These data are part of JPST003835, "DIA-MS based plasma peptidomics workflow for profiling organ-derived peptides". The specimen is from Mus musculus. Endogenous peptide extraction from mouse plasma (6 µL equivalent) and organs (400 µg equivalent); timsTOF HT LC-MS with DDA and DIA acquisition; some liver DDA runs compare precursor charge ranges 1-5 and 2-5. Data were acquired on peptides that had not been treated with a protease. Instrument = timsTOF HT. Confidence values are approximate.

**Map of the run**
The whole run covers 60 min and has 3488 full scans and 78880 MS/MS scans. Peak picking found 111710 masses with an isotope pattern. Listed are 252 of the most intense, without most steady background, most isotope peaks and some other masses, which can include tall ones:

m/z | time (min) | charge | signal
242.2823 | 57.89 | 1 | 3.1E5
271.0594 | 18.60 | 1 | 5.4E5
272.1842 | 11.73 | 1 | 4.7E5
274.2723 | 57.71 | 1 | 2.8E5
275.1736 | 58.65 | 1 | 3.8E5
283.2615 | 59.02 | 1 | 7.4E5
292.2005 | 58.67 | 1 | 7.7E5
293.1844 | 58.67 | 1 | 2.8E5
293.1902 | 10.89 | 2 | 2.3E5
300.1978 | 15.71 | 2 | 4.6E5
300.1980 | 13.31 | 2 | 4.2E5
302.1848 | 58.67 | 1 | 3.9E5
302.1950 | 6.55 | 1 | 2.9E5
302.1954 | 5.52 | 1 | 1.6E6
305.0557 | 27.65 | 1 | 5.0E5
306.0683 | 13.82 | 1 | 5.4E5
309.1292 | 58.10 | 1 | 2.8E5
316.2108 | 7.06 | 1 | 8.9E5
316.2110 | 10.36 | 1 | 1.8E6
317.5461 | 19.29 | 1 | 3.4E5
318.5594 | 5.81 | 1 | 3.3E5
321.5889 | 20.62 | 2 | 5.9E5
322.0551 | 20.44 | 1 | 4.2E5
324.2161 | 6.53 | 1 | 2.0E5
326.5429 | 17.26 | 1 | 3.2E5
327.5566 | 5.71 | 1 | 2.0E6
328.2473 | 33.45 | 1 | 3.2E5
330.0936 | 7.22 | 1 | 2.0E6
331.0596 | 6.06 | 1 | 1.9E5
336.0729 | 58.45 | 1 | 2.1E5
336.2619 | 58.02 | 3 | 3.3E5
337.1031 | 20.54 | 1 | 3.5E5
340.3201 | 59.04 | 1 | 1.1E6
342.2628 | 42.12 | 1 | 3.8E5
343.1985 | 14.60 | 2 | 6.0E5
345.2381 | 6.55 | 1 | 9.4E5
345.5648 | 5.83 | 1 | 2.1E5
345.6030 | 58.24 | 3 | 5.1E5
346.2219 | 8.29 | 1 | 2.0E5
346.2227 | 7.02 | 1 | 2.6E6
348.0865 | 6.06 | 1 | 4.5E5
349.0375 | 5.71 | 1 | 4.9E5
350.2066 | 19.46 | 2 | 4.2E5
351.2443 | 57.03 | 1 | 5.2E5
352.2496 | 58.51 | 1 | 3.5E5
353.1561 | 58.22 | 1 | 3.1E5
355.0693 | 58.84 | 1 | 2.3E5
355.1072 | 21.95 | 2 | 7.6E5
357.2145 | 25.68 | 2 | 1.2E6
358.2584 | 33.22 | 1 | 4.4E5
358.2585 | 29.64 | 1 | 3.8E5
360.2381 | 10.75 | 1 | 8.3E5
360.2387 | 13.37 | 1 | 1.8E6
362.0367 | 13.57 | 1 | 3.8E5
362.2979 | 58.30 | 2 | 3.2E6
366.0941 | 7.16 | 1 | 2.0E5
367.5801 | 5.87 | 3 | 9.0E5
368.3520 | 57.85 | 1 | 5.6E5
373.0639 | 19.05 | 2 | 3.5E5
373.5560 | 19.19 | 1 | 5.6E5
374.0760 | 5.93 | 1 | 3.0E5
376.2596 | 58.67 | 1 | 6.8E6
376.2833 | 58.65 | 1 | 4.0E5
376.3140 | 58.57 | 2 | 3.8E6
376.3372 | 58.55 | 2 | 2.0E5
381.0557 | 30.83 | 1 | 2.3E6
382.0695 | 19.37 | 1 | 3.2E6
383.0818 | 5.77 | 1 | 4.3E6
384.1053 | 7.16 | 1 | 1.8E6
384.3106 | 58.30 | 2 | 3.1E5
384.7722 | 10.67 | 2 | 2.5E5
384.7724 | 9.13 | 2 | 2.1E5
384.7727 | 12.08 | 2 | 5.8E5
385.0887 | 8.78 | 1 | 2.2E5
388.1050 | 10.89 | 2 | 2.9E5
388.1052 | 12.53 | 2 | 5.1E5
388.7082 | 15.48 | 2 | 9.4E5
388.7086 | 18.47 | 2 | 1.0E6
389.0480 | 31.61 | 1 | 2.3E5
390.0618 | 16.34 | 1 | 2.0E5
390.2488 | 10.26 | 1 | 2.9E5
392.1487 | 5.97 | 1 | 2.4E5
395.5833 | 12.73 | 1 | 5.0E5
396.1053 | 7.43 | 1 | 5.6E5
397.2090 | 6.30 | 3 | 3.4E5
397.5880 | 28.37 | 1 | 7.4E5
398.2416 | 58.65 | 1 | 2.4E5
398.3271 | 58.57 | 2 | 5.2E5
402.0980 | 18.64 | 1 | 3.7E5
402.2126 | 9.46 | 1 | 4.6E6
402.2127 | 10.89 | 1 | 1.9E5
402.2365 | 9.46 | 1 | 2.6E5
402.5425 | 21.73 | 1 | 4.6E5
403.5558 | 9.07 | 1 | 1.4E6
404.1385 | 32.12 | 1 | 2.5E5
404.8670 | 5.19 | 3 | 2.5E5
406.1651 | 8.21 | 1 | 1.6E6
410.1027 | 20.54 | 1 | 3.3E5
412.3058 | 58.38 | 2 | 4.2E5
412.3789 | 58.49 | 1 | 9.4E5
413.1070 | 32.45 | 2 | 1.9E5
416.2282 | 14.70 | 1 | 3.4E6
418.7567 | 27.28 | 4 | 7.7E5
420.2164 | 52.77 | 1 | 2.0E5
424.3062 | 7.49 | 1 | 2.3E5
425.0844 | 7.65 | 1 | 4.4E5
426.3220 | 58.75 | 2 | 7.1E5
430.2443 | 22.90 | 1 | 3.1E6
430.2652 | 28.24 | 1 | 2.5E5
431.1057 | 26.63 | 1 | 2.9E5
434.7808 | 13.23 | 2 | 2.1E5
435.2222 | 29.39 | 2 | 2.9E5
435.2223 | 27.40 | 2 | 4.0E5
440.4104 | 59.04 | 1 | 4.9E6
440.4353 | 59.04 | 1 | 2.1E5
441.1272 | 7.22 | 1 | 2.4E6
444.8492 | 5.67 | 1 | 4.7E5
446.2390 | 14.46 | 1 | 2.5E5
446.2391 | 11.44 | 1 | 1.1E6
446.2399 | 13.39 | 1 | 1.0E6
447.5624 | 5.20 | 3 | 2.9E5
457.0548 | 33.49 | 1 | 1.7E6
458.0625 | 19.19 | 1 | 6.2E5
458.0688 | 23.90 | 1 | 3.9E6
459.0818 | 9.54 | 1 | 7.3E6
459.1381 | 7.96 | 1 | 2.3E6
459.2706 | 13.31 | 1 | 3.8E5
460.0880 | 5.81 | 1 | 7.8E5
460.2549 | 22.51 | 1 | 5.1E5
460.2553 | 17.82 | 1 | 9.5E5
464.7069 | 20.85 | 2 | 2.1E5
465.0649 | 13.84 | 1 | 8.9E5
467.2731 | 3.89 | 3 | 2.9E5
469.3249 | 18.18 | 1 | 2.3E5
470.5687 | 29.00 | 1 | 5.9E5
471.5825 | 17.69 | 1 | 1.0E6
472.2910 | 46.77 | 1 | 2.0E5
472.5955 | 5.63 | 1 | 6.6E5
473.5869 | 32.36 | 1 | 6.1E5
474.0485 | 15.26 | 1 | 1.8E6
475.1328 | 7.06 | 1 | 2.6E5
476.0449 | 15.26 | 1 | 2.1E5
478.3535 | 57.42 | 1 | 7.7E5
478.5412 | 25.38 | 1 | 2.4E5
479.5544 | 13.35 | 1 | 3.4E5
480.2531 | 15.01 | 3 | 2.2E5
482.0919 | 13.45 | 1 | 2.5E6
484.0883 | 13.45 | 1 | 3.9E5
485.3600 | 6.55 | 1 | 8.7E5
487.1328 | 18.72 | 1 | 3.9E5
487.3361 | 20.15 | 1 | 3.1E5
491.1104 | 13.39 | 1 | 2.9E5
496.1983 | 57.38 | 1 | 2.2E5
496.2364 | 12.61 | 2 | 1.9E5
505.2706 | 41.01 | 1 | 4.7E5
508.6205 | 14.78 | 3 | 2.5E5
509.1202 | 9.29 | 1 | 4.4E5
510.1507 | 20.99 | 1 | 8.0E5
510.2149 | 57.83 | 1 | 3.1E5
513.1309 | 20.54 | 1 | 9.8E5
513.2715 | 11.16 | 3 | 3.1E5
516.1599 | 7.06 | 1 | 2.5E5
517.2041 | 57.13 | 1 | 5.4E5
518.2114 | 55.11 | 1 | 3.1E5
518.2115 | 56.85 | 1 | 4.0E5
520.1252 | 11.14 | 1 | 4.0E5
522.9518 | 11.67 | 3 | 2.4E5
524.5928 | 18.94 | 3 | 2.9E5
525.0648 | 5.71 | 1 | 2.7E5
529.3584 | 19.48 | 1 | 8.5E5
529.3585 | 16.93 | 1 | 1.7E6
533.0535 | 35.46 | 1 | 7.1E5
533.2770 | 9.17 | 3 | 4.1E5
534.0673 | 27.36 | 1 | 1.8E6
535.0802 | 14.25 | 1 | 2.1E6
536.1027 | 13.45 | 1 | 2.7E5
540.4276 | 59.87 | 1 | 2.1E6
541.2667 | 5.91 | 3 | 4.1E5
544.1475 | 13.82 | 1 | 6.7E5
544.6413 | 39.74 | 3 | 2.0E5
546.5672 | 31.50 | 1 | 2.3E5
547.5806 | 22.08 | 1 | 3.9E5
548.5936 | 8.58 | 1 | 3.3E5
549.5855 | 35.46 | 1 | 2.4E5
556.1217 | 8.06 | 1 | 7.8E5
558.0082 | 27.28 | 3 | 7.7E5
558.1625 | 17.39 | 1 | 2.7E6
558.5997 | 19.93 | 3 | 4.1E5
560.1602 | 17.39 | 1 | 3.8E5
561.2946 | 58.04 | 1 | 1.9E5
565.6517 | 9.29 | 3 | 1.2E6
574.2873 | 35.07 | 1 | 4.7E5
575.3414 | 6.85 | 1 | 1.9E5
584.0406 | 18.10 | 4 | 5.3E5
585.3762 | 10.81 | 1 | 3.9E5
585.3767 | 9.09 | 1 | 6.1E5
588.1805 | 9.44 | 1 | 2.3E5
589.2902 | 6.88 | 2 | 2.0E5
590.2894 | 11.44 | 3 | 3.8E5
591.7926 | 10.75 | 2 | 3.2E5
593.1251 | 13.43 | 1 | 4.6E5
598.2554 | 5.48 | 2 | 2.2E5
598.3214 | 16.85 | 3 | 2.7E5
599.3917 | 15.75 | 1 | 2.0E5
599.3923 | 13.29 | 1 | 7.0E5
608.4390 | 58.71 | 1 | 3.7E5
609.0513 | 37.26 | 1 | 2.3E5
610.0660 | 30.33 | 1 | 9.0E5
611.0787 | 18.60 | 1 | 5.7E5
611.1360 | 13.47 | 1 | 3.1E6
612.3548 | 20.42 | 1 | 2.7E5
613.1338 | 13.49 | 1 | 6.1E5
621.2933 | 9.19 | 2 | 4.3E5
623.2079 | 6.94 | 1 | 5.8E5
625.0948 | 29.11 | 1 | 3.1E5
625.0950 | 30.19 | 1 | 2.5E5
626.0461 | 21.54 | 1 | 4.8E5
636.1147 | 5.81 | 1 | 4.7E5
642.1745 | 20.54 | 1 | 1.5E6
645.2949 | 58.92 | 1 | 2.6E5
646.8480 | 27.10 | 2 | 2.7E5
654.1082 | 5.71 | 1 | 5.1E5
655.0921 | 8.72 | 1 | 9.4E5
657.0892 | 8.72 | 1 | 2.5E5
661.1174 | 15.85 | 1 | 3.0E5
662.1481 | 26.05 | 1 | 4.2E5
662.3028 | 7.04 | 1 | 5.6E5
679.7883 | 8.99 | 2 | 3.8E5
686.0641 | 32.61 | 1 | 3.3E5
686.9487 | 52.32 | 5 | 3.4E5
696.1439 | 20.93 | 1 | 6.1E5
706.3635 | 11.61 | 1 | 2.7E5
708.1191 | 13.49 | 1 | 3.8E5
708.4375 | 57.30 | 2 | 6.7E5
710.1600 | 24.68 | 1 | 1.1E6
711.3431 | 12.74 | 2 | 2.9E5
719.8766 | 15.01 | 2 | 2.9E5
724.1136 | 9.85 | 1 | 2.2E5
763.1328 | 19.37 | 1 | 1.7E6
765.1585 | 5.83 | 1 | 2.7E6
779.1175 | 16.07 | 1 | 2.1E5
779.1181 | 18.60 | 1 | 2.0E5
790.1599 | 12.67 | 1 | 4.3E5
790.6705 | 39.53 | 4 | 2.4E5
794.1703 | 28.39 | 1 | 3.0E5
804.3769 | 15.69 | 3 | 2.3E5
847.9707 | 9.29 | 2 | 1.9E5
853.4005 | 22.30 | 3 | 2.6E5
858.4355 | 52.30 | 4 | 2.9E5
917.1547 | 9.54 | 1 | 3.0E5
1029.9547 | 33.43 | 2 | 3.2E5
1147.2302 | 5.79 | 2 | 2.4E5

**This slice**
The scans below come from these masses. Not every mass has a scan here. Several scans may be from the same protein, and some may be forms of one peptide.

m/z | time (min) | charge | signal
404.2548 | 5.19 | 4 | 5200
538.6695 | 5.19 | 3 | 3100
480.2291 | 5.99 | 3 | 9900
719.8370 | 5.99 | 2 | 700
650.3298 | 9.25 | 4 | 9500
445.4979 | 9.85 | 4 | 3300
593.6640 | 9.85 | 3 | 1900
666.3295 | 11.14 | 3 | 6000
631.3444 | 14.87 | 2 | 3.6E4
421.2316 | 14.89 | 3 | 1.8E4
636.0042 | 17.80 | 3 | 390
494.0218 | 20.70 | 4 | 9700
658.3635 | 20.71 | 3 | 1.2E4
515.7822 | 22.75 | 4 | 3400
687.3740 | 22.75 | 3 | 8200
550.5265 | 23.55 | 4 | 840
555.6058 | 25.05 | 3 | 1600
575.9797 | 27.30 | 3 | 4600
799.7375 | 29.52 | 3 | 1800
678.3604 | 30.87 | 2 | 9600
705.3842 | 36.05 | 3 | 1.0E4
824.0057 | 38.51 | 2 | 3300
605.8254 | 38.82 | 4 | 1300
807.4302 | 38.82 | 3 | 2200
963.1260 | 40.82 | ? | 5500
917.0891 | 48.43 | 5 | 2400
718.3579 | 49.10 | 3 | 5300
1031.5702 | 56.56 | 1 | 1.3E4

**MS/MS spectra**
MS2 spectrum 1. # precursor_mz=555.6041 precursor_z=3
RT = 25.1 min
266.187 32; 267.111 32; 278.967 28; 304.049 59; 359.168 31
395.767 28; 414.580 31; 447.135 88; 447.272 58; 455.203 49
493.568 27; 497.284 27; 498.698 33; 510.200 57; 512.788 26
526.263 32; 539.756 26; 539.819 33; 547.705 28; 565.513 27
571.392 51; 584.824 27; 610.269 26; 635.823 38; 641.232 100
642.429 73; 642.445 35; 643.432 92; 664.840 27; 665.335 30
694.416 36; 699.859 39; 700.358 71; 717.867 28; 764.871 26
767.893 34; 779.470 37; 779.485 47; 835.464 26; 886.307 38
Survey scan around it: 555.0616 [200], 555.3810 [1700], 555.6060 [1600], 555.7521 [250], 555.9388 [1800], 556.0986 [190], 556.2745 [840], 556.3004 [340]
Top hit: HEAGDMMGGHAIRILG, 99%
Explained peaks: 641.232 is b6+, 642.429 is y6+, 447.272 is y9++, 510.200 is b5+, 571.392 is y5+, 779.485 is y7+, 699.859 is y14++, 635.823 is y12++, 886.307 is b9+, 267.111 is b2+, 547.705 is b11++, 512.788 is y10++

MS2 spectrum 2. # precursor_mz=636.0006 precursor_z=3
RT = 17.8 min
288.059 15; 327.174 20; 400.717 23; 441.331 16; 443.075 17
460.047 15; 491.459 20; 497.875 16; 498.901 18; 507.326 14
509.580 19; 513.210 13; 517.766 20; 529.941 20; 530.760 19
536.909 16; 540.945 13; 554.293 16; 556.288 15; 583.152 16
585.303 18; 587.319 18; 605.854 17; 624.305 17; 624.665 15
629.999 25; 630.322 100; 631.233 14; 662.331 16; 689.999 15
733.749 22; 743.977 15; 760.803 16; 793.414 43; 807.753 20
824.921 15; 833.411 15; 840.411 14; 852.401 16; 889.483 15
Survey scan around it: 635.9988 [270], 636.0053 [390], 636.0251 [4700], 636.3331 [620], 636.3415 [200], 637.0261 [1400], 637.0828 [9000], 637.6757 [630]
Top hit: QLLLDHANNSSKKFYQ, 90%
Explained peaks: 630.322 is parent-NH3+++, 629.999 is parent-H2O+++, 400.717 is y6++, 585.303 is y4+, 662.331 is y11++, 889.483 is y15++

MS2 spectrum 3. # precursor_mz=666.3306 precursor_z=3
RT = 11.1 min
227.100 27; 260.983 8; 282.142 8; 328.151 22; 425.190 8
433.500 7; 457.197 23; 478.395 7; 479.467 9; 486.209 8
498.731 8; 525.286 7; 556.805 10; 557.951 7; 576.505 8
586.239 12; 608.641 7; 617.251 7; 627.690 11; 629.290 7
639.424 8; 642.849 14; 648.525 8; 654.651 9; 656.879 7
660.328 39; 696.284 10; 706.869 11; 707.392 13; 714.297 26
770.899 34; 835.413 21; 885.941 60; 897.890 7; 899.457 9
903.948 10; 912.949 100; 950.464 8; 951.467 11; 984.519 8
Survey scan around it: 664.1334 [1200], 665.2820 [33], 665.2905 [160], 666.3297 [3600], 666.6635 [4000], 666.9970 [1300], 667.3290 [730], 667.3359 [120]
Top hit: PETEEGAPTTSEEKKPIPG, 99%
Explained peaks: 912.949 is b17++, 885.941 is y17++, 660.328 is parent-H2O+++, 770.899 is y15++, 227.100 is b2+, 714.297 is b7+, 457.197 is b4+, 328.151 is b3+, 835.413 is y16++, 586.239 is b5+, 696.284 is b7-H2O+, 903.948 is b17-H2O++, 950.464 is y18++, 639.424 is y6+, 984.519 is y9+

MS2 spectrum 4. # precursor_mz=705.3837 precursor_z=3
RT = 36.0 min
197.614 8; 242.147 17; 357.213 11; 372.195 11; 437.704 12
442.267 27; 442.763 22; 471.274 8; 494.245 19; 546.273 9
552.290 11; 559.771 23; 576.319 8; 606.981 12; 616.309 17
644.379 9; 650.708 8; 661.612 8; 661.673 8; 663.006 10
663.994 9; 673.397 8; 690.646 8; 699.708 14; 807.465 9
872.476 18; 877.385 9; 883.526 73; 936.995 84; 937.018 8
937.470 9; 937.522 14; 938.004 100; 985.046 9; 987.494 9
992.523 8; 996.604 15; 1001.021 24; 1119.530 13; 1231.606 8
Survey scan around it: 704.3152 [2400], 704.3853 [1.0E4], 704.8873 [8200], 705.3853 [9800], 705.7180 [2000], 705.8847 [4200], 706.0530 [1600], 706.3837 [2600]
Top hit: IQEMESRIMIPLKTSPLQ, 99%
Explained peaks: 936.995 is y16++, 883.526 is y8+, 442.267 is y8++, 1001.021 is y17++, 559.771 is b9++, 494.245 is b8++, 872.476 is y15++, 616.309 is b10++, 242.147 is b2+, 996.604 is y9+, 699.708 is parent-NH3+++, 437.704 is b7++, 357.213 is y3+, 987.494 is b8+, 992.523 is y17-NH3++, 673.397 is y6+, 1231.606 is b10+

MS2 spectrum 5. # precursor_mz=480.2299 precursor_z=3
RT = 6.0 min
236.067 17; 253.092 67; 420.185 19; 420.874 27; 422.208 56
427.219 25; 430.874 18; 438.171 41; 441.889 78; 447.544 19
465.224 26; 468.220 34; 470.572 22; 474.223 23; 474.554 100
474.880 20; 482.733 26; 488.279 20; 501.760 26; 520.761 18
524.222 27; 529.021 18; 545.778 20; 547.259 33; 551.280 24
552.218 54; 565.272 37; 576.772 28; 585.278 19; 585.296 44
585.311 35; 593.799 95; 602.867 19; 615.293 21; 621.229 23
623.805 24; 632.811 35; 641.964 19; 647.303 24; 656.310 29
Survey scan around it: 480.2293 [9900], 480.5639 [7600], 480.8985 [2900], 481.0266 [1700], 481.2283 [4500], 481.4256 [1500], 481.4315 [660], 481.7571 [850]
Top hit: DHANNSSKKFYQ, 90%
Explained peaks: 474.554 is parent-NH3+++, 593.799 is y10++, 253.092 is b2+, 552.218 is b5+, 585.296 is y4+, 438.171 is b4+, 565.272 is b10++, 524.222 is a5+, 482.733 is b9-H2O++, 474.223 is parent-H2O+++, 621.229 is b6-H2O+, 585.278 is y10-NH3++

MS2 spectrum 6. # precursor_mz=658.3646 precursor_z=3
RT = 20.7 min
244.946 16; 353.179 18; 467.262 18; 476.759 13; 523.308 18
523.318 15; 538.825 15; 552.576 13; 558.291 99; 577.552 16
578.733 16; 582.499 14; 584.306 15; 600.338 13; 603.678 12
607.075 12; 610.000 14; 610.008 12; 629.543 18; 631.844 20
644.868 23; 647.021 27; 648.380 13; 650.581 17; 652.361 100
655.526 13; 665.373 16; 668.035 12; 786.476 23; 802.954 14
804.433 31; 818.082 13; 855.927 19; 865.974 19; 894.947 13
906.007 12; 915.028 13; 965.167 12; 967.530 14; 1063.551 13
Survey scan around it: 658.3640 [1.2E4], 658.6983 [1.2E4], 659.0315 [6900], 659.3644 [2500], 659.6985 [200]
Top hit: EIQNVKSELKFVPKGEQ, 90%
Explained peaks: 652.361 is parent-H2O+++, 558.291 is y5+, 804.433 is y7+, 865.974 is y15++, 523.308 is y9++, 584.306 is b5+

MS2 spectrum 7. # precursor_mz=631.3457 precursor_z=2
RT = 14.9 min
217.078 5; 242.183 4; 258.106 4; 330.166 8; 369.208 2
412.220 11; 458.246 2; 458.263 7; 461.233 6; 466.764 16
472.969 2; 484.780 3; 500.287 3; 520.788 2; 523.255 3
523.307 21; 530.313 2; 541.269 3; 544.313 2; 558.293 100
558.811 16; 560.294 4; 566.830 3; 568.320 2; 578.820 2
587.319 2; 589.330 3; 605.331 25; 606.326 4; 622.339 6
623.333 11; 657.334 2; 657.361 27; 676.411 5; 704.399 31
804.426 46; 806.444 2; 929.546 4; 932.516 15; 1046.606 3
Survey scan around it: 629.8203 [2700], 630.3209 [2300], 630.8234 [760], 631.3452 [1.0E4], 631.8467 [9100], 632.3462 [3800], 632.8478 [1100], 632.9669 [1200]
Against scan 6, this peptide measures about 711.40 Da lighter. Shared peaks include scan 6's y5+, y7+ and y9++.
Top hit: SELKFVPKGEQ, 99%
Explained peaks: 558.293 is y5+, 804.426 is y7+, 704.399 is b6+, 657.361 is y6+, 605.331 is b5+, 523.307 is y9++, 466.764 is y8++, 932.516 is y8+, 412.220 is internal-PKGE, 330.166 is b3+, 458.263 is b4+, 622.339 is parent-H2O++, 461.233 is y4+, 217.078 is b2+, 929.546 is b8+, 258.106 is y2-H2O+, 541.269 is y5-NH3+, 484.780 is b9-H2O++, 458.246 is y8-NH3++, 578.820 is y10-H2O++, 587.319 is b5-H2O+

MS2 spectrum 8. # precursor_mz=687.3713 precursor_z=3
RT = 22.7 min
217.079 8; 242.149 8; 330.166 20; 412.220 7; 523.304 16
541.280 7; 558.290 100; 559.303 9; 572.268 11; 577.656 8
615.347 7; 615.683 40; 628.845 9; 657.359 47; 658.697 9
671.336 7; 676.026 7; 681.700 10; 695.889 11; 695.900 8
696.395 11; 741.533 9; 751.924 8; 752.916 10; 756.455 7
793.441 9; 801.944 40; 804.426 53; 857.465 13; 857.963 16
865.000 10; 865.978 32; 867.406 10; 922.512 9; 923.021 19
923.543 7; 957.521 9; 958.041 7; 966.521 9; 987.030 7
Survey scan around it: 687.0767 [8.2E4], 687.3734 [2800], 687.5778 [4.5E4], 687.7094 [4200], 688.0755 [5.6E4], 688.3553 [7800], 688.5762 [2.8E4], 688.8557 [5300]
Compared with scan 6, the neutral mass is about 87.02 Da heavier. Shared peaks include scan 6's y5+, y7+, y9++ and y15++. Moved by the same mass: scan 6's b5+ to 671.336 (b6+ here).
Top hit: SEIQNVKSELKFVPKGEQ, 99%
Explained peaks: 558.290 is y5+, 804.426 is y7+, 657.359 is y6+, 801.944 is y14++, 865.978 is y15++, 330.166 is b3+, 857.963 is y15-NH3++ 13C, 523.304 is y9++, 857.465 is y15-NH3++, 572.268 is b5+, 681.700 is parent-NH3+++, 793.441 is y14-NH3++, 628.845 is b11++, 922.512 is y16++, 957.521 is b17++, 242.149 is internal-IQ, 217.079 is b2+, 577.656 is y15+++, 751.924 is b13++, 671.336 is b6+, 412.220 is internal-PKGE, 615.347 is y16+++, 987.030 is y17++

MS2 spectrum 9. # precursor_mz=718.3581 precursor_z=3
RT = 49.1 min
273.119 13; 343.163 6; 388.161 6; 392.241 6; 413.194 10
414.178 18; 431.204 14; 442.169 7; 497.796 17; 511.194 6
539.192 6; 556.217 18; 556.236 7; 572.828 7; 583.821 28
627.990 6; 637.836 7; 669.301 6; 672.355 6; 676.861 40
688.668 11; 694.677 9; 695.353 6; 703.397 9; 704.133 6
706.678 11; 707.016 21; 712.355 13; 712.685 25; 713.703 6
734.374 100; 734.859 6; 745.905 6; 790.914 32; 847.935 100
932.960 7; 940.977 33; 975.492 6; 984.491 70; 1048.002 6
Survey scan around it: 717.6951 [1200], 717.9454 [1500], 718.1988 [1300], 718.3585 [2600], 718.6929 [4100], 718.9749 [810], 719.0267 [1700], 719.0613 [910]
Top hit: ANSWNLDWGDNGFFKILR, 90%
Explained peaks: 734.374 is y12++, 847.935 is y14++, 984.491 is y16++, 676.861 is y11++, 940.977 is y15++, 790.914 is y13++, 583.821 is y10++, 712.685 is parent-NH3+++, 556.217 is b5-NH3+, 497.796 is y8++, 712.355 is parent-H2O+++, 273.119 is b3+, 694.677 is y17+++, 442.169 is b4-NH3+, 343.163 is internal-NLD, 669.301 is b6-NH3+, 388.161 is internal-NSW, 975.492 is y16-H2O++

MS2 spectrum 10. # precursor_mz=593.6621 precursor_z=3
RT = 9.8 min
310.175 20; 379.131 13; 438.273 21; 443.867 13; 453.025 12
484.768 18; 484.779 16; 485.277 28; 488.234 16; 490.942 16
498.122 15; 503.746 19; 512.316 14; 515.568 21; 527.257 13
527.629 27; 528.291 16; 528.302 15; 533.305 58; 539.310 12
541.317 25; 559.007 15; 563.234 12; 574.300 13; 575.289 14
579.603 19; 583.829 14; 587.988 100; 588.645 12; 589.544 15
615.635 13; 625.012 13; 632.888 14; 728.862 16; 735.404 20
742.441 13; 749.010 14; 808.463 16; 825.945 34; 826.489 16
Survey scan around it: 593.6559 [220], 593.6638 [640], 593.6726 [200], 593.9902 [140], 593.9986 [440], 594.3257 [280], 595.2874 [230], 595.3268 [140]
Top hit: KEEEPVKKIMEKKY, 90%
Explained peaks: 587.988 is parent-NH3+++, 825.945 is y13++, 541.317 is b9++, 438.273 is y3+, 310.175 is y2+, 735.404 is b12++, 484.779 is b8++

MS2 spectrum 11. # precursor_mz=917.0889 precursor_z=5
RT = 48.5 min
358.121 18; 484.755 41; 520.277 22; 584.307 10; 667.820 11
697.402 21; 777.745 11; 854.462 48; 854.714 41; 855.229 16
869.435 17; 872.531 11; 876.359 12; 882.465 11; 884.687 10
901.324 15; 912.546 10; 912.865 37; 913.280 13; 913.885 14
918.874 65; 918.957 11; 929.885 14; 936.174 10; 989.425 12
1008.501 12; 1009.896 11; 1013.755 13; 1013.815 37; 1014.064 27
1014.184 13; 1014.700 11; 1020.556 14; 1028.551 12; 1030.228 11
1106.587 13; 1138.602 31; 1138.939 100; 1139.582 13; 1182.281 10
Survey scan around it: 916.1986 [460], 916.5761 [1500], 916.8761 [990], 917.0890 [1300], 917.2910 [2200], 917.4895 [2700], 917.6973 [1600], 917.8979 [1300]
Top hit: no reliable match

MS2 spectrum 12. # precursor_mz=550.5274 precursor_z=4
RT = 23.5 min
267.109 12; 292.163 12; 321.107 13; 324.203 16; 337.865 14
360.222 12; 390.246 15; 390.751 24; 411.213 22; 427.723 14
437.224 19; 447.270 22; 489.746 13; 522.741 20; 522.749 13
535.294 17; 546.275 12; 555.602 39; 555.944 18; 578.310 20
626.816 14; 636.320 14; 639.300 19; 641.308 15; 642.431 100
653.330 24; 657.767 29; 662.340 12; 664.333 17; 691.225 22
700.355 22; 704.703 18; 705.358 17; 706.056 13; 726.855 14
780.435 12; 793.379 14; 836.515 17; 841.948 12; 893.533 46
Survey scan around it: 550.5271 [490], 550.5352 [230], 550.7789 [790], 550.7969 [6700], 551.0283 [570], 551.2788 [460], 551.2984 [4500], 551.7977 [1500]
Top hit: SGVYKHEAGDMMGGHAIRILG, 90%
Explained peaks: 642.431 is y6+, 893.533 is y9+, 555.602 is y16+++, 447.270 is y9++, 522.741 is b10++, 578.310 is y11++, 535.294 is b5+, 664.333 is y13++, 836.515 is y8+, 390.246 is y7++, 626.816 is y12-H2O++, 489.746 is y18++++, 546.275 is parent-NH3++++, 267.109 is internal-HE, 292.163 is internal-YK

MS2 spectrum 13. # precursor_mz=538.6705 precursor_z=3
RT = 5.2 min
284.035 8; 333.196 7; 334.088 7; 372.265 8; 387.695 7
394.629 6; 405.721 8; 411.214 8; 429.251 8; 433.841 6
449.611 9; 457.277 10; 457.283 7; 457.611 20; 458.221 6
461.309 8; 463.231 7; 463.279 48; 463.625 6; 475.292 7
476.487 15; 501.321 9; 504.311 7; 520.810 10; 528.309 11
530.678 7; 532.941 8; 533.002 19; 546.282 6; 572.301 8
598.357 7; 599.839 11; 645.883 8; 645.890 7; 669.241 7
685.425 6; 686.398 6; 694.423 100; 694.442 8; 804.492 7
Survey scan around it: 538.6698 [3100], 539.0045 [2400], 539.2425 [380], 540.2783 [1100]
Top hit: LLPKKTESQKVKSK, 90%
Explained peaks: 694.423 is y12++, 463.279 is y12+++, 533.002 is parent-NH3+++, 461.309 is y4+, 645.890 is y11++, 804.492 is y7+, 685.425 is y12-H2O++

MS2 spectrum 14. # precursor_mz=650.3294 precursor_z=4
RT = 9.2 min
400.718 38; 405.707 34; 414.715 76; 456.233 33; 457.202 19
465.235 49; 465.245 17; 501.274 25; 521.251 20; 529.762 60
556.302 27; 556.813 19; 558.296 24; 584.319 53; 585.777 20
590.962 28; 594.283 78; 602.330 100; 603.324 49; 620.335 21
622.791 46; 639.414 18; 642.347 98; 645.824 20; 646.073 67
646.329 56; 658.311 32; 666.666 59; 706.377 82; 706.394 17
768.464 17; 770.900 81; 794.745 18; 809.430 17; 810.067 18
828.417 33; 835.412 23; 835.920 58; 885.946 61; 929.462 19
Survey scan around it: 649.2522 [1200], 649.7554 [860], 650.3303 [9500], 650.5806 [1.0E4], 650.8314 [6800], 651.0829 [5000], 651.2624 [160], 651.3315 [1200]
Relative to scan 3, the neutral mass is about 601.32 Da heavier. The peaks in common include that scan's y6+, y15++, y16++ and y17++. Moved by the same mass: scan 3's b2+ to 828.417 (b7+ here), b3+ to 929.462 (b8+ here).
Top hit: RKESTPETEEGAPTTSEEKKPIPG, 90%
Explained peaks: 602.330 is b5+, 642.347 is y12++, 706.377 is y14++, 770.900 is y15++, 594.283 is b10++, 414.715 is b7++, 646.073 is parent-NH3++++, 885.946 is y17++, 529.762 is b9++, 646.329 is parent-NH3++++ 13C, 584.319 is b5-H2O+, 465.235 is b8++, 622.791 is b11++, 405.707 is b7-H2O++, 828.417 is b7+, 456.233 is b8-H2O++, 658.311 is b12++, 590.962 is y17+++, 501.274 is b4+, 835.412 is y16++, 585.777 is b10-NH3++, 521.251 is b9-NH3++, 645.824 is parent-H2O++++, 929.462 is b8+, 639.414 is y6+, 768.464 is y7+

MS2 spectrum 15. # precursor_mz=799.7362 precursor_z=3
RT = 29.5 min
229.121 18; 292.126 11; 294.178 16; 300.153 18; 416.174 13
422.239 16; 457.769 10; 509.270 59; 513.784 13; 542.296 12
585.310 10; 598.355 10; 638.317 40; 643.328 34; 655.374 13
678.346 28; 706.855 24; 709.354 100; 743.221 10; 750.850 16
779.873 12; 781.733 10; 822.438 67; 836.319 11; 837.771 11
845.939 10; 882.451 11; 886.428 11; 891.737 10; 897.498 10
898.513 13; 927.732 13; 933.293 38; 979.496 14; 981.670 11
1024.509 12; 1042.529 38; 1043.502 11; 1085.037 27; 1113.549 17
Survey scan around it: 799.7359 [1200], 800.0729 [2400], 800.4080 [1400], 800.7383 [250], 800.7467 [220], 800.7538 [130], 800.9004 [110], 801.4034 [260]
Top hit: IDAVKAGLEQGSDAGYLAESQKF, 99%
Explained peaks: 709.354 is y6+, 822.438 is y7+, 509.270 is y4+, 638.317 is y5+, 1042.529 is y9+, 678.346 is b14++, 1085.037 is y21++, 706.855 is b15++, 229.121 is b2+, 300.153 is b3+, 1113.549 is y10+, 422.239 is y3+, 294.178 is y2+, 750.850 is y14++, 979.496 is b20-H2O++, 655.374 is b7+, 416.174 is internal-AESQ, 1024.509 is y9-H2O+, 779.873 is b16-NH3++, 1043.502 is b21-H2O++, 292.126 is internal-AGY, 598.355 is b6+, 897.498 is b9+, 585.310 is b12++

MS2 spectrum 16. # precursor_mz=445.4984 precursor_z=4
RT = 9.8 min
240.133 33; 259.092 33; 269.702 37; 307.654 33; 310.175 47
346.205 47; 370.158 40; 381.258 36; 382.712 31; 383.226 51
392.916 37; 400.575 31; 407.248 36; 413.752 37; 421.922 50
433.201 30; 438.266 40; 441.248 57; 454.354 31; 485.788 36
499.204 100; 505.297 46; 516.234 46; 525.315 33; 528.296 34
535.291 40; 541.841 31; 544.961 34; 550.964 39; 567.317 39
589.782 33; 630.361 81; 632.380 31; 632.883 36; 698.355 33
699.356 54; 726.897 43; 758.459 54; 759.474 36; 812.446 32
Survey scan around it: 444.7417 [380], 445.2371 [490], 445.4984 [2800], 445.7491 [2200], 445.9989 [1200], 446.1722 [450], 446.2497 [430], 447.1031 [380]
Top hit: KEEEPVKKIMEKKY, 90%
Explained peaks: 499.204 is b4-NH3+, 441.248 is parent-NH3++++, 421.922 is y10+++, 310.175 is y2+, 516.234 is b4+, 726.897 is b12-NH3++, 370.158 is b3-NH3+, 438.266 is y3+, 550.964 is y13+++, 567.317 is y4+, 632.883 is y10++ 13C, 240.133 is b2-H2O+, 525.315 is y8-H2O++, 698.355 is y5+, 632.380 is y10++

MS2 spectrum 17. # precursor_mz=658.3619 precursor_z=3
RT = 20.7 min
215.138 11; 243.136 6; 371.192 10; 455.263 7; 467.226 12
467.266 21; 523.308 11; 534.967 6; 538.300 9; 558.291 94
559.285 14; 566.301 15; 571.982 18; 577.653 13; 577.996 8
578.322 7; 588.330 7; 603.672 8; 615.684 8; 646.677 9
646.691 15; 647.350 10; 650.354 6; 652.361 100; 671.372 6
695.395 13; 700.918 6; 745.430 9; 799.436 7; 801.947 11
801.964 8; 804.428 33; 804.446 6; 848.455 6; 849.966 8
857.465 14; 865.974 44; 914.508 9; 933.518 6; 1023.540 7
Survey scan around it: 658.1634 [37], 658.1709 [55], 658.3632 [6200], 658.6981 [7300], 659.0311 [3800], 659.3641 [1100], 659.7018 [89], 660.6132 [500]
Same precursor as scan 6 and at about the same time. Shared peaks include scan 6's y5+, y7+, y9++ and y15++.
Top hit: EIQNVKSELKFVPKGEQ, 90%
Explained peaks: 652.361 is parent-H2O+++, 558.291 is y5+, 865.974 is y15++, 804.428 is y7+, 566.301 is b5-H2O+, 857.465 is y15-NH3++, 695.395 is y12++, 577.653 is y15+++, 467.226 is b4-H2O+, 523.308 is y9++, 215.138 is a2+, 801.947 is y14++, 371.192 is b3+, 914.508 is y8-H2O+, 799.436 is b7+, 455.263 is internal-IQNV, 1023.540 is b9-H2O+, 243.136 is b2+, 650.354 is b11-NH3++, 534.967 is y14+++

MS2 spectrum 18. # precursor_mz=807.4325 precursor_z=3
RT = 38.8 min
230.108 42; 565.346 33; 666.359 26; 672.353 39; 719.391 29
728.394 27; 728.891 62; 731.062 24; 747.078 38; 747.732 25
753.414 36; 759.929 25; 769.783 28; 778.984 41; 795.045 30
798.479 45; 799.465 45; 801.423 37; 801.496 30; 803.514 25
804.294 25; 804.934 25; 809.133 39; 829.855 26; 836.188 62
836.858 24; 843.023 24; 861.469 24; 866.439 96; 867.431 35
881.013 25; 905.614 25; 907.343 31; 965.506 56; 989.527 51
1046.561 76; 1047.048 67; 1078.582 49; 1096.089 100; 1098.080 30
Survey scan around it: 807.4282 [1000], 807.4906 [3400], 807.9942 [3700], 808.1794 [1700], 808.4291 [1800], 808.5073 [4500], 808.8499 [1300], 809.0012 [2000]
Top hit: TQVNSEDKGALAKLVEAIRTNY, 90%
Explained peaks: 1096.089 is y20++, 866.439 is y7+, 1046.561 is y19++, 965.506 is y8+, 989.527 is y18++, 1078.582 is y9+, 801.423 is parent-H2O+++, 719.391 is y6-H2O+, 728.394 is b14++, 666.359 is y5+, 759.929 is y14++, 731.062 is y20+++

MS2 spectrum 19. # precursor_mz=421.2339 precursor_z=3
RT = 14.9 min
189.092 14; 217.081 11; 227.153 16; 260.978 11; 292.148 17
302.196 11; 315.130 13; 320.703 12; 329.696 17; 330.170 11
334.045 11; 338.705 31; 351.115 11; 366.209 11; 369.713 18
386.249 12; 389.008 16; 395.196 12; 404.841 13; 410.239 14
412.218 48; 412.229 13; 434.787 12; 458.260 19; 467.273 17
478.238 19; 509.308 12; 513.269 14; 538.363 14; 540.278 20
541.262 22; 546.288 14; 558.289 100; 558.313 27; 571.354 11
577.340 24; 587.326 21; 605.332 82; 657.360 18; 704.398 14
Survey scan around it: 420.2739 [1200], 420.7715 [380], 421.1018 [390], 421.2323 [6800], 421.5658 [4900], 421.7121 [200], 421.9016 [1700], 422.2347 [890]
The same neutral mass as scan 7, in a different charge state and at about the same time. The peaks in common include scan 7's b2+, b3+, b4+, b5+, b6+, y5+ and y6+.
Top hit: SELKFVPKGEQ, 99%
Explained peaks: 558.289 is y5+, 605.332 is b5+, 412.218 is internal-PKGE, 558.313 is b10++, 577.340 is a5+, 541.262 is y5-NH3+, 587.326 is b5-H2O+, 540.278 is y5-H2O+, 458.260 is b4+, 657.360 is y6+, 704.398 is b6+, 315.130 is y3-H2O+, 217.081 is b2+, 330.170 is b3+

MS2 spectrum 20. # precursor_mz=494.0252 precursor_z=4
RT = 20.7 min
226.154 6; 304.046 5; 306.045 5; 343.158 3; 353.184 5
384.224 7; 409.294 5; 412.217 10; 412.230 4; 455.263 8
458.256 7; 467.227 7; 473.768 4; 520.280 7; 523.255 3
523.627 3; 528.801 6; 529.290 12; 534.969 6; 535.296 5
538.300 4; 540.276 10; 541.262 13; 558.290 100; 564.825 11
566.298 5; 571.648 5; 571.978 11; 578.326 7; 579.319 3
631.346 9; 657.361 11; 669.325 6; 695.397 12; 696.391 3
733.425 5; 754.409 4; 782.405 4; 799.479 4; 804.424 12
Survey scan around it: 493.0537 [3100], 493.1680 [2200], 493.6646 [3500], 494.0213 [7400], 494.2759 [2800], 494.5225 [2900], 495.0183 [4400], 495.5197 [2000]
The same neutral mass as scan 17, in a different charge state and at about the same time. Recurring here: scan 17's y5+, y7+, y12++ and y14+++.
Top hit: EIQNVKSELKFVPKGEQ, 90%
Explained peaks: 558.290 is y5+, 541.262 is y5-NH3+, 804.424 is y7+, 695.397 is y12++, 657.361 is y6+, 540.276 is y5-H2O+, 631.346 is y11++, 455.263 is internal-IQNV, 458.256 is y8-NH3++, 467.227 is b4-H2O+, 534.969 is y14+++, 353.184 is b3-H2O+, 566.298 is b5-H2O+, 782.405 is b7-NH3+, 579.319 is y10-NH3++

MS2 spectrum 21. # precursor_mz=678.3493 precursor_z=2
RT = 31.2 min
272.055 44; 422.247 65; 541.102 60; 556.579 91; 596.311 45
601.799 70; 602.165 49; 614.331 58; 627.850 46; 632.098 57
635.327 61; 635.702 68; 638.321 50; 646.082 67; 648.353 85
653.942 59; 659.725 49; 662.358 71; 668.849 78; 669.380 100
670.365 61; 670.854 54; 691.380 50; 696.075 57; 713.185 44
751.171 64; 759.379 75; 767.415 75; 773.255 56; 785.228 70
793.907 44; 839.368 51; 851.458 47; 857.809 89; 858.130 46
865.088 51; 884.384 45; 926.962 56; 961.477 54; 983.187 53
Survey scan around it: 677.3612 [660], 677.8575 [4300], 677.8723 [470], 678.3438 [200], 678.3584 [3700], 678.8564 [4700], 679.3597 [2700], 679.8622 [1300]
Top hit: no reliable match

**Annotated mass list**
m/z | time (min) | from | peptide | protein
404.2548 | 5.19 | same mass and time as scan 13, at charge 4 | LLPKKTESQKVKSK | H2aj
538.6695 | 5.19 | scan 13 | LLPKKTESQKVKSK | H2aj
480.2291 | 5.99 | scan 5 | DHANNSSKKFYQ | Hadha
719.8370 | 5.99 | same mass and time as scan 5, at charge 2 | DHANNSSKKFYQ | Hadha
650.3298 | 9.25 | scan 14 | RKESTPETEEGAPTTSEEKKPIPG | Smpx
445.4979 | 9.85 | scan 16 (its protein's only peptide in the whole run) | KEEEPVKKIMEKKY | Hnrnpd (rests on one peptide)
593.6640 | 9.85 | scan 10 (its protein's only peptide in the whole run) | KEEEPVKKIMEKKY | Hnrnpd (rests on one peptide)
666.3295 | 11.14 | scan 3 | PETEEGAPTTSEEKKPIPG | Smpx
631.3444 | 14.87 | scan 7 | SELKFVPKGEQ | Smpx
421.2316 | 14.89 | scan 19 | SELKFVPKGEQ | Smpx
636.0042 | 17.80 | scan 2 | QLLLDHANNSSKKFYQ | Hadha
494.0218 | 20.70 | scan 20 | EIQNVKSELKFVPKGEQ | Smpx
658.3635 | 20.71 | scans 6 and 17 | EIQNVKSELKFVPKGEQ | Smpx
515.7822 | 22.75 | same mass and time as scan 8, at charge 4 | SEIQNVKSELKFVPKGEQ | Smpx
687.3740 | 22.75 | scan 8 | SEIQNVKSELKFVPKGEQ | Smpx
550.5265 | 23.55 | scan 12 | SGVYKHEAGDMMGGHAIRILG | Ctsb
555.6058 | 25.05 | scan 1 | HEAGDMMGGHAIRILG | Ctsb
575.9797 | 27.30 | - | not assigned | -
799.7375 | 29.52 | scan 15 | IDAVKAGLEQGSDAGYLAESQKF | Hadha
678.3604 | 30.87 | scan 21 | not assigned | -
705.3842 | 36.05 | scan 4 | IQEMESRIMIPLKTSPLQ | Nipsnap2
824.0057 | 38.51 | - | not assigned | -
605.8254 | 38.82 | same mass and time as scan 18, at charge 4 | TQVNSEDKGALAKLVEAIRTNY | Rpl7a
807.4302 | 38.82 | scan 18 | TQVNSEDKGALAKLVEAIRTNY | Rpl7a
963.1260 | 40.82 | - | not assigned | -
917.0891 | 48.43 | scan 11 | not assigned | -
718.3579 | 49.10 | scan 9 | ANSWNLDWGDNGFFKILR | Ctsb
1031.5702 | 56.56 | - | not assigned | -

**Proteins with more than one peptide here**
- Scans 1, 9 and 12: 3 peptides of Cathepsin B (Ctsb, P10605). These scans cover residues 264-284 and 297-314 of its 339 residues.
- Scans 2, 5 and 15: 3 peptides of Trifunctional enzyme subunit alpha, mitochondrial (Hadha, Q8BMS1). These scans cover residues 305-327 and 748-763 of its 763 residues.
- Scans 3, 6, 7, 8, 14, 17, 19 and 20: 5 peptides of Small muscular protein (Smpx, Q9DC77). These scans cover residues 33-56 and 68-85 of its 85 residues.